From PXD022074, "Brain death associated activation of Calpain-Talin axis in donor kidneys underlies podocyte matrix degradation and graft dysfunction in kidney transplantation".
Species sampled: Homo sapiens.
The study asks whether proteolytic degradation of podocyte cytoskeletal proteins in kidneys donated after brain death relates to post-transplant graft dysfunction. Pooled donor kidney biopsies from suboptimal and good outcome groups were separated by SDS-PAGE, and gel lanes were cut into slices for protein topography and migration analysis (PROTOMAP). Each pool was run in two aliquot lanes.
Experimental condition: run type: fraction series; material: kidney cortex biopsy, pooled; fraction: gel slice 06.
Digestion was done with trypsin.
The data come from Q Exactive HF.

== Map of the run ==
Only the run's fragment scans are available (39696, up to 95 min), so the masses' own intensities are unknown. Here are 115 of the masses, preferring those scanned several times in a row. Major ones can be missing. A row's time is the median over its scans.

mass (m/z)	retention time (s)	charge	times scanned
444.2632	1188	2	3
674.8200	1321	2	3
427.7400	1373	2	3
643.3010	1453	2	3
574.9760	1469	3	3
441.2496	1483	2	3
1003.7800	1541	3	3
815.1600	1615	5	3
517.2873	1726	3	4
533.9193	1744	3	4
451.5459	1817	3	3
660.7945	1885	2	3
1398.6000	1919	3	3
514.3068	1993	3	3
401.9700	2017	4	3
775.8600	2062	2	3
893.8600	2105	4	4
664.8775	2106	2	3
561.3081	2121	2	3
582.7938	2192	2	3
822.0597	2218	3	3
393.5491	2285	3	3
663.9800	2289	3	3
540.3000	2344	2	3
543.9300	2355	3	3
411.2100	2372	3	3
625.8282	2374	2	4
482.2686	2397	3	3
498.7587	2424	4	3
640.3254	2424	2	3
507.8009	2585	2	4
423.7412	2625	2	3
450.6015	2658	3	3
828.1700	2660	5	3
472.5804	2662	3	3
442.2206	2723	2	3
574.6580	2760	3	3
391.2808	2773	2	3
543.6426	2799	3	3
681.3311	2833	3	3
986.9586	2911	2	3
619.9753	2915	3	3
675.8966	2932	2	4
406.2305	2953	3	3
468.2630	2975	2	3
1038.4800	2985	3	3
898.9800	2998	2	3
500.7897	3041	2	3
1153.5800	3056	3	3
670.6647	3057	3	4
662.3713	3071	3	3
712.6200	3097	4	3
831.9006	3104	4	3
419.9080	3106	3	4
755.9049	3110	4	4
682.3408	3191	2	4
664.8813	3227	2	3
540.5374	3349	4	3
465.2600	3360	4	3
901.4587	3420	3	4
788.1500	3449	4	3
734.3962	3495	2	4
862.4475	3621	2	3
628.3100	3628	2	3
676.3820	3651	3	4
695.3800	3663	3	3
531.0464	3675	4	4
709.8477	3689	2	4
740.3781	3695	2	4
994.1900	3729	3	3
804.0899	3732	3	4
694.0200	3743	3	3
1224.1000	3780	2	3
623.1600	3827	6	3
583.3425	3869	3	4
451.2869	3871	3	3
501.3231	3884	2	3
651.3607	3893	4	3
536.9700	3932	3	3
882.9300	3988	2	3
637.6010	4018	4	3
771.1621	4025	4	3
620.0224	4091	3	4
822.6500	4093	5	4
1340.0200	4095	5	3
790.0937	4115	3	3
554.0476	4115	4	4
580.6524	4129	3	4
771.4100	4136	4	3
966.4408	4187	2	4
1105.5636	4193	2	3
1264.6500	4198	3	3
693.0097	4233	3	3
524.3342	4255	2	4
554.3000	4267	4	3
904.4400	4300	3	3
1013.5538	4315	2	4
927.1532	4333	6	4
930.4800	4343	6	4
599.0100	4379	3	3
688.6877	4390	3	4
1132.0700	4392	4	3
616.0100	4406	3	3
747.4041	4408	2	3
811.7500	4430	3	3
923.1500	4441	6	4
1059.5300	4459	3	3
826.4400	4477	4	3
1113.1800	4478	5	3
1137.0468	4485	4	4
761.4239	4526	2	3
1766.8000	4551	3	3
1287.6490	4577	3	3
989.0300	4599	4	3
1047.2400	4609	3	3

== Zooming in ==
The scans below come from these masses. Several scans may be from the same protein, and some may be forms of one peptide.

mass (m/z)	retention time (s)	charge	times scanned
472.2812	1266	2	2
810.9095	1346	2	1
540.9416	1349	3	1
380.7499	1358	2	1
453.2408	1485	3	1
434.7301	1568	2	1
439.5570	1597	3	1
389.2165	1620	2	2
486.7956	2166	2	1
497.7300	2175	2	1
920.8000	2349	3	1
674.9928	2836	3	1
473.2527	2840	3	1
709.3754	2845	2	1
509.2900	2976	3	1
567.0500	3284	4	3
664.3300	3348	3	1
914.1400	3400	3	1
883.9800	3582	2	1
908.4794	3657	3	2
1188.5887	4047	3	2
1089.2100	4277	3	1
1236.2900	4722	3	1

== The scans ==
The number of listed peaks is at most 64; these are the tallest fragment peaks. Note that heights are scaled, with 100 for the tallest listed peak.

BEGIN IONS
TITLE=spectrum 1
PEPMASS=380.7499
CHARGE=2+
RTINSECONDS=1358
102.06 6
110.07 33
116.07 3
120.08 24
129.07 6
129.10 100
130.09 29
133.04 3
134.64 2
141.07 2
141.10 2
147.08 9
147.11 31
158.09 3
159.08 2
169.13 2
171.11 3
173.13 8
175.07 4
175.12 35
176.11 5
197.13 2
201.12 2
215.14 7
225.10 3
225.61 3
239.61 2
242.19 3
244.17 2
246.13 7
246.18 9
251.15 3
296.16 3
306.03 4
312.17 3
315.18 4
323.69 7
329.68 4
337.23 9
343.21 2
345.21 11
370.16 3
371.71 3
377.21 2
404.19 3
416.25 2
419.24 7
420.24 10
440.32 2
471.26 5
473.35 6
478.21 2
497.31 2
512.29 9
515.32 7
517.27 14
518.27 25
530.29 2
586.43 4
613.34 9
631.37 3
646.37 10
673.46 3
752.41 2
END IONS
Possible identities:
1. SSLKVVK - almost certain
Explained peaks: y1 = 147.11, y2 = 246.18, y4 = 473.35, y5 = 586.43, y6 = 673.46, y6++ = 337.23, b2 = 175.07, b4 = 416.25, b5 = 515.32, y1-H2O = 129.10, y1-NH3 = 130.09, b5-H2O = 497.31, a2 = 147.08

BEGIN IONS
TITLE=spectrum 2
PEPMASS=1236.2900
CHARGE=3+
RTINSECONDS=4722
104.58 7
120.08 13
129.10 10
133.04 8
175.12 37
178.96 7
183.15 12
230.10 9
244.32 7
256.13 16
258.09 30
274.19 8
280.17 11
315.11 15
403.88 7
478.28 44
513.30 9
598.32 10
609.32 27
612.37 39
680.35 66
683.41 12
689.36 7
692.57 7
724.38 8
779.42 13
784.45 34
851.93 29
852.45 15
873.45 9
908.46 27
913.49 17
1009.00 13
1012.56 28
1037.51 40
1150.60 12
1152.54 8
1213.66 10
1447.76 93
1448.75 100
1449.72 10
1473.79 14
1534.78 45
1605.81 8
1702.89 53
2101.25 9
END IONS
Possible identities:
1. KALEAVATEVNSFLTN(deam)GPC(cam)PASPLSLEEVAMGFVR via the M+1 peak - more likely than not
2. KALEAVATEVNSFLTNGPC(cam)PASPLSLEEVAMGFVR via the M+2 peak - less likely
Deamidation and a 13C precursor both add about 1 Da.
Explained peaks for the leading candidate: y1 = 175.12, y2 = 274.19, y4 = 478.28, y5 = 609.32, y6 = 680.35, y7 = 779.42, y8 = 908.46, y9 = 1037.51, y10 = 1150.60, y13 = 1447.76, y13++ = 724.38, y14 = 1534.78, y15 = 1605.81, y16 = 1702.89, y16++ = 851.93, y19++ = 1009.00, b5 = 513.30, b6 = 612.37, b7 = 683.41, b8 = 784.45, b9 = 913.49, b10 = 1012.56, b12 = 1213.66, b14 = 1473.79, b12-H2O++ = 598.32, internal PC(cam)-CO = 230.10, internal PAS = 256.13, internal PC(cam) = 258.09, internal GPC(cam) = 315.11, immonium F = 120.08, immonium C(cam) = 133.04, y13 13C = 1448.75

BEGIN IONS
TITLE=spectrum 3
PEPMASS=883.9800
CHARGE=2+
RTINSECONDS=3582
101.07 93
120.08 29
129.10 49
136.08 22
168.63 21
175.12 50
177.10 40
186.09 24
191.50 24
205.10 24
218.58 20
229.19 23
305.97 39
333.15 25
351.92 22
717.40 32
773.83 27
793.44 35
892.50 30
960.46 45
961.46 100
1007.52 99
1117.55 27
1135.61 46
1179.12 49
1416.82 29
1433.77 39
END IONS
Possible identities:
1. GFQGQLKDVQVLFMR via the M+1 peak - almost certain
Explained peaks: y1 = 175.12, y6 = 793.44, y7 = 892.50, y8 = 1007.52, y9 = 1135.61, y12 = 1433.77, y12++ = 717.40, b2 = 205.10, b3 = 333.15, a2 = 177.10, internal QG = 186.09, immonium Q = 101.07, immonium F = 120.08

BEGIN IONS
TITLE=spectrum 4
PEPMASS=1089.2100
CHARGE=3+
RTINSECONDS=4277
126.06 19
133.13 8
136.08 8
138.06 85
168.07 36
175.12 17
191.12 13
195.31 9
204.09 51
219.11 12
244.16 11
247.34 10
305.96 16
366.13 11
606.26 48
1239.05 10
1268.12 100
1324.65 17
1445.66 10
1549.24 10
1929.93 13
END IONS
Possible identities:
1. AFVGNQLPFIGFTYYRENLLLSDSPSC(cam)R via the M+1 peak - about even
2. AFVGN(deam)QLPFIGFTYYRENLLLSDSPSC(cam)R - less likely
Deamidation and a 13C precursor both add about 1 Da.
Explained peaks for the leading candidate: y1 = 175.12, y5 = 606.26, y21++ = 1268.12, y22++ = 1324.65, b2 = 219.11, a2 = 191.12, immonium Y = 136.08

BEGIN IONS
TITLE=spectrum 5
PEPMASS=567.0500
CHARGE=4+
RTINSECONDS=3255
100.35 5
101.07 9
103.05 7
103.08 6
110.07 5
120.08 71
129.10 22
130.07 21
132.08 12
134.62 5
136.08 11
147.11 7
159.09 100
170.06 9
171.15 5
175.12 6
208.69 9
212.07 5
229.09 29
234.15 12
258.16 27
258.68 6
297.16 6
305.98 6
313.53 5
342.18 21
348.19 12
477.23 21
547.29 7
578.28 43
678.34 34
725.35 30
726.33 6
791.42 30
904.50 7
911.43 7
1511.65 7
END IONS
Possible identities: no peptide assigned

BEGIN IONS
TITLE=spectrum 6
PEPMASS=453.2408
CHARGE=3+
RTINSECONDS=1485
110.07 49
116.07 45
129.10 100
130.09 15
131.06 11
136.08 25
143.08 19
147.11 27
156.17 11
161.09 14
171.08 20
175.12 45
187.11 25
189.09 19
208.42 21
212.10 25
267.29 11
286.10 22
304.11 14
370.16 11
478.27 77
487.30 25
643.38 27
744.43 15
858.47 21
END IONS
Possible identities:
1. STDVPNTGVSKPR - almost certain
Explained peaks: y1 = 175.12, y4 = 487.30, y6 = 643.38, y7 = 744.43, y8 = 858.47, y9++ = 478.27, b2 = 189.09, b3 = 304.11, b2-H2O = 171.08, b3-H2O = 286.10, a2 = 161.09, internal VS = 187.11, internal PN = 212.10

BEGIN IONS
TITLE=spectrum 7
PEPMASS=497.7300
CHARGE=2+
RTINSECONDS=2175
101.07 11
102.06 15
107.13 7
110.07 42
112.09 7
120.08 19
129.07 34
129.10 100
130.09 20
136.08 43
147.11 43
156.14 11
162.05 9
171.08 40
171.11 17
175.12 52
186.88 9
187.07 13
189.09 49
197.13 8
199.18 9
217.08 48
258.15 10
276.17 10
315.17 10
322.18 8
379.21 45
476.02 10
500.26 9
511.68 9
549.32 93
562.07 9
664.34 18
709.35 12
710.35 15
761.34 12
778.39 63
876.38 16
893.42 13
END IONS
Possible identities:
1. TDNDGLGFR - highly likely
Explained peaks: y1 = 175.12, y2 = 322.18, y3 = 379.21, y5 = 549.32, y6 = 664.34, y7 = 778.39, y8 = 893.42, b2 = 217.08, y8-NH3 = 876.38, a2 = 189.09, internal GL = 171.11, immonium R-NH3 = 112.09, immonium F = 120.08

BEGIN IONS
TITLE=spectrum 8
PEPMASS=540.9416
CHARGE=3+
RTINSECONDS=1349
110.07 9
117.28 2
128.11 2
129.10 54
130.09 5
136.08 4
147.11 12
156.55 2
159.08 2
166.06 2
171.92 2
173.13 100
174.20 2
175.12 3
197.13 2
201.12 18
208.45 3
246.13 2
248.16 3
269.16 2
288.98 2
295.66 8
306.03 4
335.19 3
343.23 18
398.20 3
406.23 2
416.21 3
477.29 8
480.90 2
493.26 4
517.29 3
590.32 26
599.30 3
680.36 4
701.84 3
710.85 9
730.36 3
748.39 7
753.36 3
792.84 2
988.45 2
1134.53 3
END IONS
Possible identities:
1. SIGTKEQEGTPSASTK - almost certain
Explained peaks: y1 = 147.11, y2 = 248.16, y3 = 335.19, y4 = 406.23, y5 = 493.26, y6 = 590.32, y6++ = 295.66, y8 = 748.39, y11 = 1134.53, y14++ = 710.85, b2 = 201.12, y1-H2O = 129.10, y1-NH3 = 130.09, y8-H2O = 730.36, y10-NH3 = 988.45, y14-H2O++ = 701.84, b6-NH3 = 599.30, a2 = 173.13, internal GT = 159.08, internal GTKE = 416.21

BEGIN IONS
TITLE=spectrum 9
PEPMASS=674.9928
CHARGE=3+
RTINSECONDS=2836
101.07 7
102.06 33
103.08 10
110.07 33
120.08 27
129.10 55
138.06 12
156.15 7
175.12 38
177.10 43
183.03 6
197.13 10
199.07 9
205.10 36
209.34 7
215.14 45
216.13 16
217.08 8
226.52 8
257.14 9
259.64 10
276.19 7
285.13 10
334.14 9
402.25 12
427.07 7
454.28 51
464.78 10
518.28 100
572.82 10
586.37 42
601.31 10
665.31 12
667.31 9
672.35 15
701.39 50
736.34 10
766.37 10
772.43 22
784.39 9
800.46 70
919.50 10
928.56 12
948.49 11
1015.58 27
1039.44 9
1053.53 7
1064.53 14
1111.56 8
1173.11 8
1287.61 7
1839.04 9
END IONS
Possible identities:
1. ELGFTHVSLSSEAM(ox)PM(ox)VR - highly likely
Explained peaks: y1 = 175.12, y4 = 518.28, y4++ = 259.64, y5 = 665.31, y6 = 736.34, y9 = 1039.44, b7 = 784.39, b12 = 1287.61, y4-CH4SO = 454.28, y5-CH4SO = 601.31, y6-CH4SO = 672.35, b6-H2O = 667.31, b7-H2O = 766.37, b10-H2O = 1053.53, a1 = 102.06, a2 = 215.14, immonium H = 110.07, immonium F = 120.08
Probable co-eluting peptide: GFESKVDAILNR/2 at m/z 674.87, with b2 = 205.10, y3 = 402.25, y5 = 586.37, y6 = 701.39, y7 = 800.46, y8 = 928.56

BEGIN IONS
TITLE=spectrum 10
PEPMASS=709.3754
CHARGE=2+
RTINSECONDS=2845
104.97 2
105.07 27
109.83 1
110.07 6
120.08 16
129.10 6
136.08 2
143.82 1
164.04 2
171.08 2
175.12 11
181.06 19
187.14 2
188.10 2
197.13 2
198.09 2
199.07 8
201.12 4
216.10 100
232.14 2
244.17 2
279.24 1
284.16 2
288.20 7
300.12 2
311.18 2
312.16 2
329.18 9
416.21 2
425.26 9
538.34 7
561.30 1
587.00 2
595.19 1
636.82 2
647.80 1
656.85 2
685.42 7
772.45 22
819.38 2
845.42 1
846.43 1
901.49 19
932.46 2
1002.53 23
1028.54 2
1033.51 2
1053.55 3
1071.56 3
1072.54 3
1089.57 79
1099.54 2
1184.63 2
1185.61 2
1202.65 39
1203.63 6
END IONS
Possible identities:
1. SQISTESFLHLR - almost certain
Explained peaks: y1 = 175.12, y2 = 288.20, y3 = 425.26, y4 = 538.34, y5 = 685.42, y6 = 772.45, y7 = 901.49, y8 = 1002.53, y9 = 1089.57, y10 = 1202.65, b2 = 216.10, b3 = 329.18, b4 = 416.21, y9-H2O = 1071.56, y9-NH3 = 1072.54, y10-H2O = 1184.63, y10-NH3 = 1185.61, y11-H2O++ = 656.85, b2-H2O = 198.09, b2-NH3 = 199.07, b3-NH3 = 312.16, a2 = 188.10, internal IS = 201.12, immonium H = 110.07, immonium F = 120.08

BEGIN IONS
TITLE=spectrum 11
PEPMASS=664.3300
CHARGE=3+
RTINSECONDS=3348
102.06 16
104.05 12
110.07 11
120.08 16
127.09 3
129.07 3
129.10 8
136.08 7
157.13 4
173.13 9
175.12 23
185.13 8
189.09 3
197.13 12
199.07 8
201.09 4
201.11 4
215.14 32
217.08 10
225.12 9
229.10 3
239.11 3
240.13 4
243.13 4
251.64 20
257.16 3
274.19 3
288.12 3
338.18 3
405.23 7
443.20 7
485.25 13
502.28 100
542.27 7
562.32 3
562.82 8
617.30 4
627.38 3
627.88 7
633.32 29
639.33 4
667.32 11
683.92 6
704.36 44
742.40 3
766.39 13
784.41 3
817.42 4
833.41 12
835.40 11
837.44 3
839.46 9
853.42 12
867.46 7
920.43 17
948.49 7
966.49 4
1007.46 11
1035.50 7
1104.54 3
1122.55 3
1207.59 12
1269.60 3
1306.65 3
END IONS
Against scan 9, the neutral mass is about 31.99 Da lighter. The peaks in common include that scan's b7 and y1. Shifted by that mass: that scan's y5 to 633.32, y6 to 704.36, y9 to 1007.46.
Possible identities:
1. ELGFTHVSLSSEAMPMVR - almost certain
Explained peaks: y1 = 175.12, y2 = 274.19, y3 = 405.23, y4 = 502.28, y4++ = 251.64, y5 = 633.32, y6 = 704.36, y7 = 833.41, y8 = 920.43, y9 = 1007.46, y12 = 1306.65, b2 = 243.13, b7 = 784.41, y2-NH3 = 257.16, y4-NH3 = 485.25, b2-H2O = 225.12, b6-H2O = 667.32, b7-H2O = 766.39, b8-H2O = 853.42, a1 = 102.06, a2 = 215.14, internal SE-CO = 189.09, internal SE-H2O = 199.07, internal EA = 201.09, internal MP-CO = 201.11, internal SE = 217.08, internal MP = 229.10, internal TH = 239.11, internal SEA = 288.12, internal THV = 338.18, internal GFTH = 443.20, immonium M = 104.05, immonium H = 110.07, immonium F = 120.08

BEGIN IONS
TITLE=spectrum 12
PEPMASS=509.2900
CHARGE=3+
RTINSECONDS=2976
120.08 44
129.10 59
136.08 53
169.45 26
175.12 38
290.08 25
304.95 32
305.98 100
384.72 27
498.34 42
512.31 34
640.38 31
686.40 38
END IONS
Possible identities:
1. RILEQEAGMLLPR - highly likely
Explained peaks: y1 = 175.12, y4 = 498.34, y6 = 686.40, b4 = 512.31, b5 = 640.38

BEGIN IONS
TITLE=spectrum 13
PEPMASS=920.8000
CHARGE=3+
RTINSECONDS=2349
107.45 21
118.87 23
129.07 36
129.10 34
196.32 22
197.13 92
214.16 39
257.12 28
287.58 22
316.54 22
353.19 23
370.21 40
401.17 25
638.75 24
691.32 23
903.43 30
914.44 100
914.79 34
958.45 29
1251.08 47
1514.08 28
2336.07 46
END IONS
Possible identities: unidentified

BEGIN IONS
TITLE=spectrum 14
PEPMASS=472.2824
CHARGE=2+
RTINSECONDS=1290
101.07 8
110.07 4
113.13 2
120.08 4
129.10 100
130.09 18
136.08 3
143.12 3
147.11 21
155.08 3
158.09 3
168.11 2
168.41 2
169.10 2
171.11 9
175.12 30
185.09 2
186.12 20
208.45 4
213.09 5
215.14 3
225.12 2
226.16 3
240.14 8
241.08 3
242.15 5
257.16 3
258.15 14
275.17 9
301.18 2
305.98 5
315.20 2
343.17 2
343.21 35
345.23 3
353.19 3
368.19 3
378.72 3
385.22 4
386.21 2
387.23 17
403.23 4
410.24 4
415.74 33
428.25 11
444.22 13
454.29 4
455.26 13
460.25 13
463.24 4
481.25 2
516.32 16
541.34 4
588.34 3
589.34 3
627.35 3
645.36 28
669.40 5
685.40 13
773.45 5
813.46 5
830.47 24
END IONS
Possible identities:
1. LGKELQQK - almost certain
Explained peaks: y1 = 147.11, y2 = 275.17, y3 = 403.23, y4 = 516.32, y5 = 645.36, y6 = 773.45, y6++ = 387.23, y7 = 830.47, y7++ = 415.74, b2 = 171.11, b4 = 428.25, b5 = 541.34, b6 = 669.40, y1-H2O = 129.10, y1-NH3 = 130.09, y2-H2O = 257.16, y2-NH3 = 258.15, y3-H2O = 385.22, y3-NH3 = 386.21, y5-H2O = 627.35, y6-NH3++ = 378.72, y7-NH3 = 813.46, b4-H2O = 410.24, a2 = 143.12, internal GK = 186.12, internal LQ = 242.15, immonium Q = 101.07

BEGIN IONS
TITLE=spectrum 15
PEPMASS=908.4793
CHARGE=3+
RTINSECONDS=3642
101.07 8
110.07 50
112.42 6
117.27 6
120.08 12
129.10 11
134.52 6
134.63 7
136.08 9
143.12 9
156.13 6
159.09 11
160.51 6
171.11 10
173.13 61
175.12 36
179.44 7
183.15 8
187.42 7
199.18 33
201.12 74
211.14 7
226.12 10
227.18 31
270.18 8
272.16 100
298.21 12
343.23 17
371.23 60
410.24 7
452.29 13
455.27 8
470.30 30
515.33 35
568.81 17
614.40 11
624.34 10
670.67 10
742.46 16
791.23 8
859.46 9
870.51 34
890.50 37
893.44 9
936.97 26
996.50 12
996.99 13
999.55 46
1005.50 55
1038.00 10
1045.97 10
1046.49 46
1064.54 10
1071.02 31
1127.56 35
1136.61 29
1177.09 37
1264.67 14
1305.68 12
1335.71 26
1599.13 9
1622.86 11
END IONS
Possible identities:
1. SLAVVLMHSYTWAQHEQQVGVLAR - almost certain
Explained peaks: y1 = 175.12, y5 = 515.33, y6 = 614.40, y7 = 742.46, y8 = 870.51, y9 = 999.55, y10 = 1136.61, y10++ = 568.81, y11 = 1264.67, y12 = 1335.71, y16++ = 936.97, y17++ = 1005.50, y18++ = 1071.02, y19++ = 1127.56, y20++ = 1177.09, b2 = 201.12, b3 = 272.16, b4 = 371.23, b5 = 470.30, y17-H2O++ = 996.50, y17-NH3++ = 996.99, b5-H2O = 452.29, a2 = 173.13, a4 = 343.23, internal AV-CO = 143.12, internal AV = 171.11, internal AVV = 270.18, immonium Q = 101.07, immonium H = 110.07, immonium Y = 136.08, immonium W = 159.09

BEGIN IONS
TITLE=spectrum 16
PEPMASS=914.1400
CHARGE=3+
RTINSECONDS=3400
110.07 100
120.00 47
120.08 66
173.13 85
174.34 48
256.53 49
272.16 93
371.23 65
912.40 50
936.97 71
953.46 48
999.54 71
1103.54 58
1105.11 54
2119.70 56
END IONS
Possible identities:
1. SLAVVLM(ox)HSYTWAQHEQQVGVLAR via the M+1 peak - about even
Explained peaks: y9 = 999.54, y16++ = 936.97, b3 = 272.16, b4 = 371.23, a2 = 173.13, immonium H = 110.07

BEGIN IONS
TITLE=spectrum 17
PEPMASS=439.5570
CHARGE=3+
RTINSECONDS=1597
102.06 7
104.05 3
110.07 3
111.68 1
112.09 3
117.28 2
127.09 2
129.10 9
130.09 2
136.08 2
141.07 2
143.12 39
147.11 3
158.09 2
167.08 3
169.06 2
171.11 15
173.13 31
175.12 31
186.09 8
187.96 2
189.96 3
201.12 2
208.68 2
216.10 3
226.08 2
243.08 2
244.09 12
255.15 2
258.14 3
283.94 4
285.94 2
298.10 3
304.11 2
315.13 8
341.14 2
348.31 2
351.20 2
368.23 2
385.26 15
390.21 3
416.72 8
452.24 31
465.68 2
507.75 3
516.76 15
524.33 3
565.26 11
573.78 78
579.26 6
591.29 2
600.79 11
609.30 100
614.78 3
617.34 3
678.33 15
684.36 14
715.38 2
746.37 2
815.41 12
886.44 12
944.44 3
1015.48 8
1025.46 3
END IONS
Possible identities:
1. VANEAMC(cam)RPIR - almost certain
Explained peaks: y1 = 175.12, y3 = 385.26, y5++ = 351.20, y6++ = 416.72, y7++ = 452.24, y8++ = 516.76, y9++ = 573.78, y10++ = 609.30, b2 = 171.11, y1-NH3 = 158.09, y3-NH3 = 368.23, y4-NH3 = 524.33, y5-NH3 = 684.36, y6-NH3 = 815.41, y7-NH3 = 886.44, y8-NH3 = 1015.48, y8-H2O++ = 507.75, y9-NH3++ = 565.26, y10-NH3++ = 600.79, a2 = 143.12, internal AN = 186.09, internal NE-CO = 216.10, internal NE-H2O = 226.08, internal NE = 244.09, internal ANE = 315.13, immonium E = 102.06, immonium M = 104.05, immonium R-NH3 = 112.09

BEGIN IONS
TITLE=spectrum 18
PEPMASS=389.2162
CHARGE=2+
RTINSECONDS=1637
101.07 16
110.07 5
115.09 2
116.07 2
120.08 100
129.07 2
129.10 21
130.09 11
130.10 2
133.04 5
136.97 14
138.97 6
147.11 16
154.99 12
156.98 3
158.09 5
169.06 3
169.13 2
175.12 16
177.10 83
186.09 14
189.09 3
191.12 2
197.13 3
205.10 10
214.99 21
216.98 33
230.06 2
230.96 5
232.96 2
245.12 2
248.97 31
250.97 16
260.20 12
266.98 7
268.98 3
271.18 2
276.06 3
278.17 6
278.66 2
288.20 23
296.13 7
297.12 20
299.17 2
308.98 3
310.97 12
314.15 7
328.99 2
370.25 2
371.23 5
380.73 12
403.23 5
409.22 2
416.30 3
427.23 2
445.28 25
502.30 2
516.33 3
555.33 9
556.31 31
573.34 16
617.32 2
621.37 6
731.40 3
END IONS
Possible identities:
1. GFQGQLK - highly likely
Explained peaks: y1 = 147.11, y2 = 260.20, y4 = 445.28, y5 = 573.34, b2 = 205.10, y1-H2O = 129.10, y1-NH3 = 130.09, y3-H2O = 370.25, y3-NH3 = 371.23, y5-NH3 = 556.31, a2 = 177.10, internal QG-CO = 158.09, internal QG = 186.09, internal GQL = 299.17, internal QGQ = 314.15, internal QGQL = 427.23, immonium Q = 101.07, immonium F = 120.08

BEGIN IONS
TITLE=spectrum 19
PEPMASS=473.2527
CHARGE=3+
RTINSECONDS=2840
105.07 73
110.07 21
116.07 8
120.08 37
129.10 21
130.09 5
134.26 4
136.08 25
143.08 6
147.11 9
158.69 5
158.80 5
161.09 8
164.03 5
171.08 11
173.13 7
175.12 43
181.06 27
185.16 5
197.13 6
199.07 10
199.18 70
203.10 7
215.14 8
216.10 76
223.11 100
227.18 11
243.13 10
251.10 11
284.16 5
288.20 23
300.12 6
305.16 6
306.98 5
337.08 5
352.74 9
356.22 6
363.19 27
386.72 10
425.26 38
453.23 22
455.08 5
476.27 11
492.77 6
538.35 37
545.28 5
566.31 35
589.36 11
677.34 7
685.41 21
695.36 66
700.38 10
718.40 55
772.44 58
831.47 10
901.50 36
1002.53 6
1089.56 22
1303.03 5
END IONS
Same neutral mass as scan 10, in a different charge state and at about the same time. The peaks in common include scan 10's y2, y3, y4, y5, y6, y7, y8 and y9.
Possible identities:
1. SQISTESFLHLR - almost certain
Explained peaks: y1 = 175.12, y2 = 288.20, y3 = 425.26, y4 = 538.35, y5 = 685.41, y6 = 772.44, y6++ = 386.72, y7 = 901.50, y8 = 1002.53, y9 = 1089.56, y9++ = 545.28, b2 = 216.10, y8-H2O++ = 492.77, b2-NH3 = 199.07, immonium H = 110.07, immonium F = 120.08
Probable co-eluting peptide: LIEILSEK/2 at m/z 472.79, with y1 = 147.11, b2 = 227.18, b3 = 356.22, y3 = 363.19, y4 = 476.27, y5 = 589.36, y6 = 718.40

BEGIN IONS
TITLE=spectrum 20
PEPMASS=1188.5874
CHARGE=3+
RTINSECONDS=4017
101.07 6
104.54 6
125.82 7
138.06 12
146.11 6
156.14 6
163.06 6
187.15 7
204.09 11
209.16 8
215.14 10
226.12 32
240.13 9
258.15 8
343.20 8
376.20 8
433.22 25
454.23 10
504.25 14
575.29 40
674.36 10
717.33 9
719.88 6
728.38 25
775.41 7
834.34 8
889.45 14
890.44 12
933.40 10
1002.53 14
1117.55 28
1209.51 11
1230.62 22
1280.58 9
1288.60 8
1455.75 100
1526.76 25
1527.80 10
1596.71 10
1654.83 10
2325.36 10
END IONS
Possible identities:
1. YAGEFEHVFEASTAGVTLQAPQLDINTVAAGGGSR - almost certain
Explained peaks: y4 = 376.20, y5 = 433.22, y6 = 504.25, y7 = 575.29, y8 = 674.36, y9 = 775.41, y10 = 889.45, y11 = 1002.53, y12 = 1117.55, y13 = 1230.62, y15 = 1455.75, y15++ = 728.38, y16 = 1526.76, y17 = 1654.83, b7 = 834.34, b8 = 933.40, b10 = 1209.51, b11 = 1280.58, b15 = 1596.71, y15-NH3++ = 719.88, internal TL = 215.14, internal PQ = 226.12, internal GVT-H2O = 240.13, internal GVT = 258.15, internal TLQ = 343.20, internal PQLD = 454.23, immonium Q = 101.07

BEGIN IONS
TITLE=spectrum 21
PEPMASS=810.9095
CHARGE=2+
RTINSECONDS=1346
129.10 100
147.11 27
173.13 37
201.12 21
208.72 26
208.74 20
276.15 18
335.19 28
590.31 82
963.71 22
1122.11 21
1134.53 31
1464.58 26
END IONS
Same neutral mass as scan 8, in a different charge state and at about the same time. The peaks in common include that scan's b2, y1, y3, y6 and y11.
Possible identities:
1. SIGTKEQEGTPSASTK - highly likely
Explained peaks: y1 = 147.11, y3 = 335.19, y6 = 590.31, y11 = 1134.53, b2 = 201.12, y1-H2O = 129.10, a2 = 173.13

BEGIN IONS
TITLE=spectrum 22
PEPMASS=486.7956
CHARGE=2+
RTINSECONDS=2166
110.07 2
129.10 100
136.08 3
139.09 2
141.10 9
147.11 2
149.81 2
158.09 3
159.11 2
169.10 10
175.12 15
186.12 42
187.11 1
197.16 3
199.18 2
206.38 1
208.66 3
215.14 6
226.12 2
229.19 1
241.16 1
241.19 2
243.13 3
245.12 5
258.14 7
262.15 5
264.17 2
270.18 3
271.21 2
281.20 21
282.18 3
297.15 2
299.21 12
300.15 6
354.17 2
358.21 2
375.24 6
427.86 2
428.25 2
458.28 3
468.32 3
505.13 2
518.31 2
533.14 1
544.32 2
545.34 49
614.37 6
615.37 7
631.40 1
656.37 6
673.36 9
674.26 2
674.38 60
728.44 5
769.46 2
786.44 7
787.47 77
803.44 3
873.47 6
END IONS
Possible identities:
1. GKLEGLLSR - almost certain
Explained peaks: y1 = 175.12, y2 = 262.15, y3 = 375.24, y5 = 545.34, y6 = 674.38, y7 = 787.47, y8++ = 458.28, b2 = 186.12, b3 = 299.21, b4 = 428.25, y1-NH3 = 158.09, y2-NH3 = 245.12, y3-NH3 = 358.21, y5-H2O++ = 264.17, y6-H2O = 656.37, y7-H2O = 769.46, b2-NH3 = 169.10, b3-H2O = 281.20, b3-NH3 = 282.18, a3 = 271.21, internal LE-CO = 215.14, internal LE = 243.13, internal LEG = 300.15

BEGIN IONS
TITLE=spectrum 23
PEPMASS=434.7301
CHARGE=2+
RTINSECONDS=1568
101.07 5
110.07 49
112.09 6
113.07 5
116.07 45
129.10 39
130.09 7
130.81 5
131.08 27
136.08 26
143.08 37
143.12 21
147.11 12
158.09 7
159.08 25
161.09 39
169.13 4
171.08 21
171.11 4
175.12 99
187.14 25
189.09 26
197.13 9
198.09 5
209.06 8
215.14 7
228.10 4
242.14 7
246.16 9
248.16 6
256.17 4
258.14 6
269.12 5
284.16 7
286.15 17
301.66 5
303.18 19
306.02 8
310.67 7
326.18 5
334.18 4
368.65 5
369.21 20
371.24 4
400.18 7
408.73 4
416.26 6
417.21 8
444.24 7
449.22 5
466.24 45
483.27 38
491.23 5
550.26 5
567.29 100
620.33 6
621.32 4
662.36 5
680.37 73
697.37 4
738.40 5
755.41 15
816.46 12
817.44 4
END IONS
Possible identities:
1. STLTYQR - almost certain
Explained peaks: y1 = 175.12, y2 = 303.18, y3 = 466.24, y4 = 567.29, y5 = 680.37, b2 = 189.09, y1-NH3 = 158.09, y2-NH3 = 286.15, y3-NH3 = 449.22, y4-NH3 = 550.26, y5-H2O = 662.36, b2-H2O = 171.08, b3-H2O = 284.16, a2 = 161.09, internal TL-CO = 187.14, internal TL-H2O = 197.13, internal TL = 215.14, immonium Q = 101.07, immonium R-NH3 = 112.09, immonium Y = 136.08

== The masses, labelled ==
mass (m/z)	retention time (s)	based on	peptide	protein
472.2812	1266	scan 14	LGKELQQK	ROCK2
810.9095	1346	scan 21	SIGTKEQEGTPSASTK	CASKIN2
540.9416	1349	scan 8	SIGTKEQEGTPSASTK	CASKIN2
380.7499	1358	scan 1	SSLKVVK	PKP4 (or a close relative)
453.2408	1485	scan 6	STDVPNTGVSKPR	PKP4
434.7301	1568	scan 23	STLTYQR	PKP4
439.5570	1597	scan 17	VANEAMC(cam)RPIR	OPLAH
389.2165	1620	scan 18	GFQGQLK	OPLAH
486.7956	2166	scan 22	GKLEGLLSR	OPLAH
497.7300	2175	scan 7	TDNDGLGFR	LRP2
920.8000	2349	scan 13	unknown	-
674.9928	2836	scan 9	ELGFTHVSLSSEAM(ox)PM(ox)VR	OPLAH
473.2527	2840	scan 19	SQISTESFLHLR	OPLAH
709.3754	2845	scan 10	SQISTESFLHLR	OPLAH
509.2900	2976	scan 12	RILEQEAGMLLPR	OPLAH
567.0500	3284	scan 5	unknown	-
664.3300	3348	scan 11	ELGFTHVSLSSEAMPMVR	OPLAH
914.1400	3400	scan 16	SLAVVLM(ox)HSYTWAQHEQQVGVLAR via the M+1 peak (uncertain)	OPLAH, if the peptide is right
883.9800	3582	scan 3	GFQGQLKDVQVLFMR via the M+1 peak	OPLAH
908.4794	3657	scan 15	SLAVVLMHSYTWAQHEQQVGVLAR	OPLAH
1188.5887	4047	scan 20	YAGEFEHVFEASTAGVTLQAPQLDINTVAAGGGSR	OPLAH
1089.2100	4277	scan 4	AFVGNQLPFIGFTYYRENLLLSDSPSC(cam)R via the M+1 peak (only a guess)	ROCK2, if the peptide is right
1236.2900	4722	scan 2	KALEAVATEVNSFLTN(deam)GPC(cam)PASPLSLEEVAMGFVR via the M+1 peak (uncertain)	OPLAH

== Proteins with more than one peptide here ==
- Scans 1, 6 and 23: 3 peptides of Plakophilin-4 (PKP4, Q99569). These scans cover residues 92-104, 461-467 and 976-982 of its 1192 residues. 1 of the peptides could also come from a close relative.
- Scans 2, 3, 9, 10, 11, 12, 15, 17, 18, 19, 20 and 22: 10 peptides of 5-oxoprolinase (OPLAH, O14841). These scans cover residues 53-65, 174-182, 186-227, 255-269, 325-359, 425-470 and 570-581 of its 1288 residues. Scan 16 may belong here too.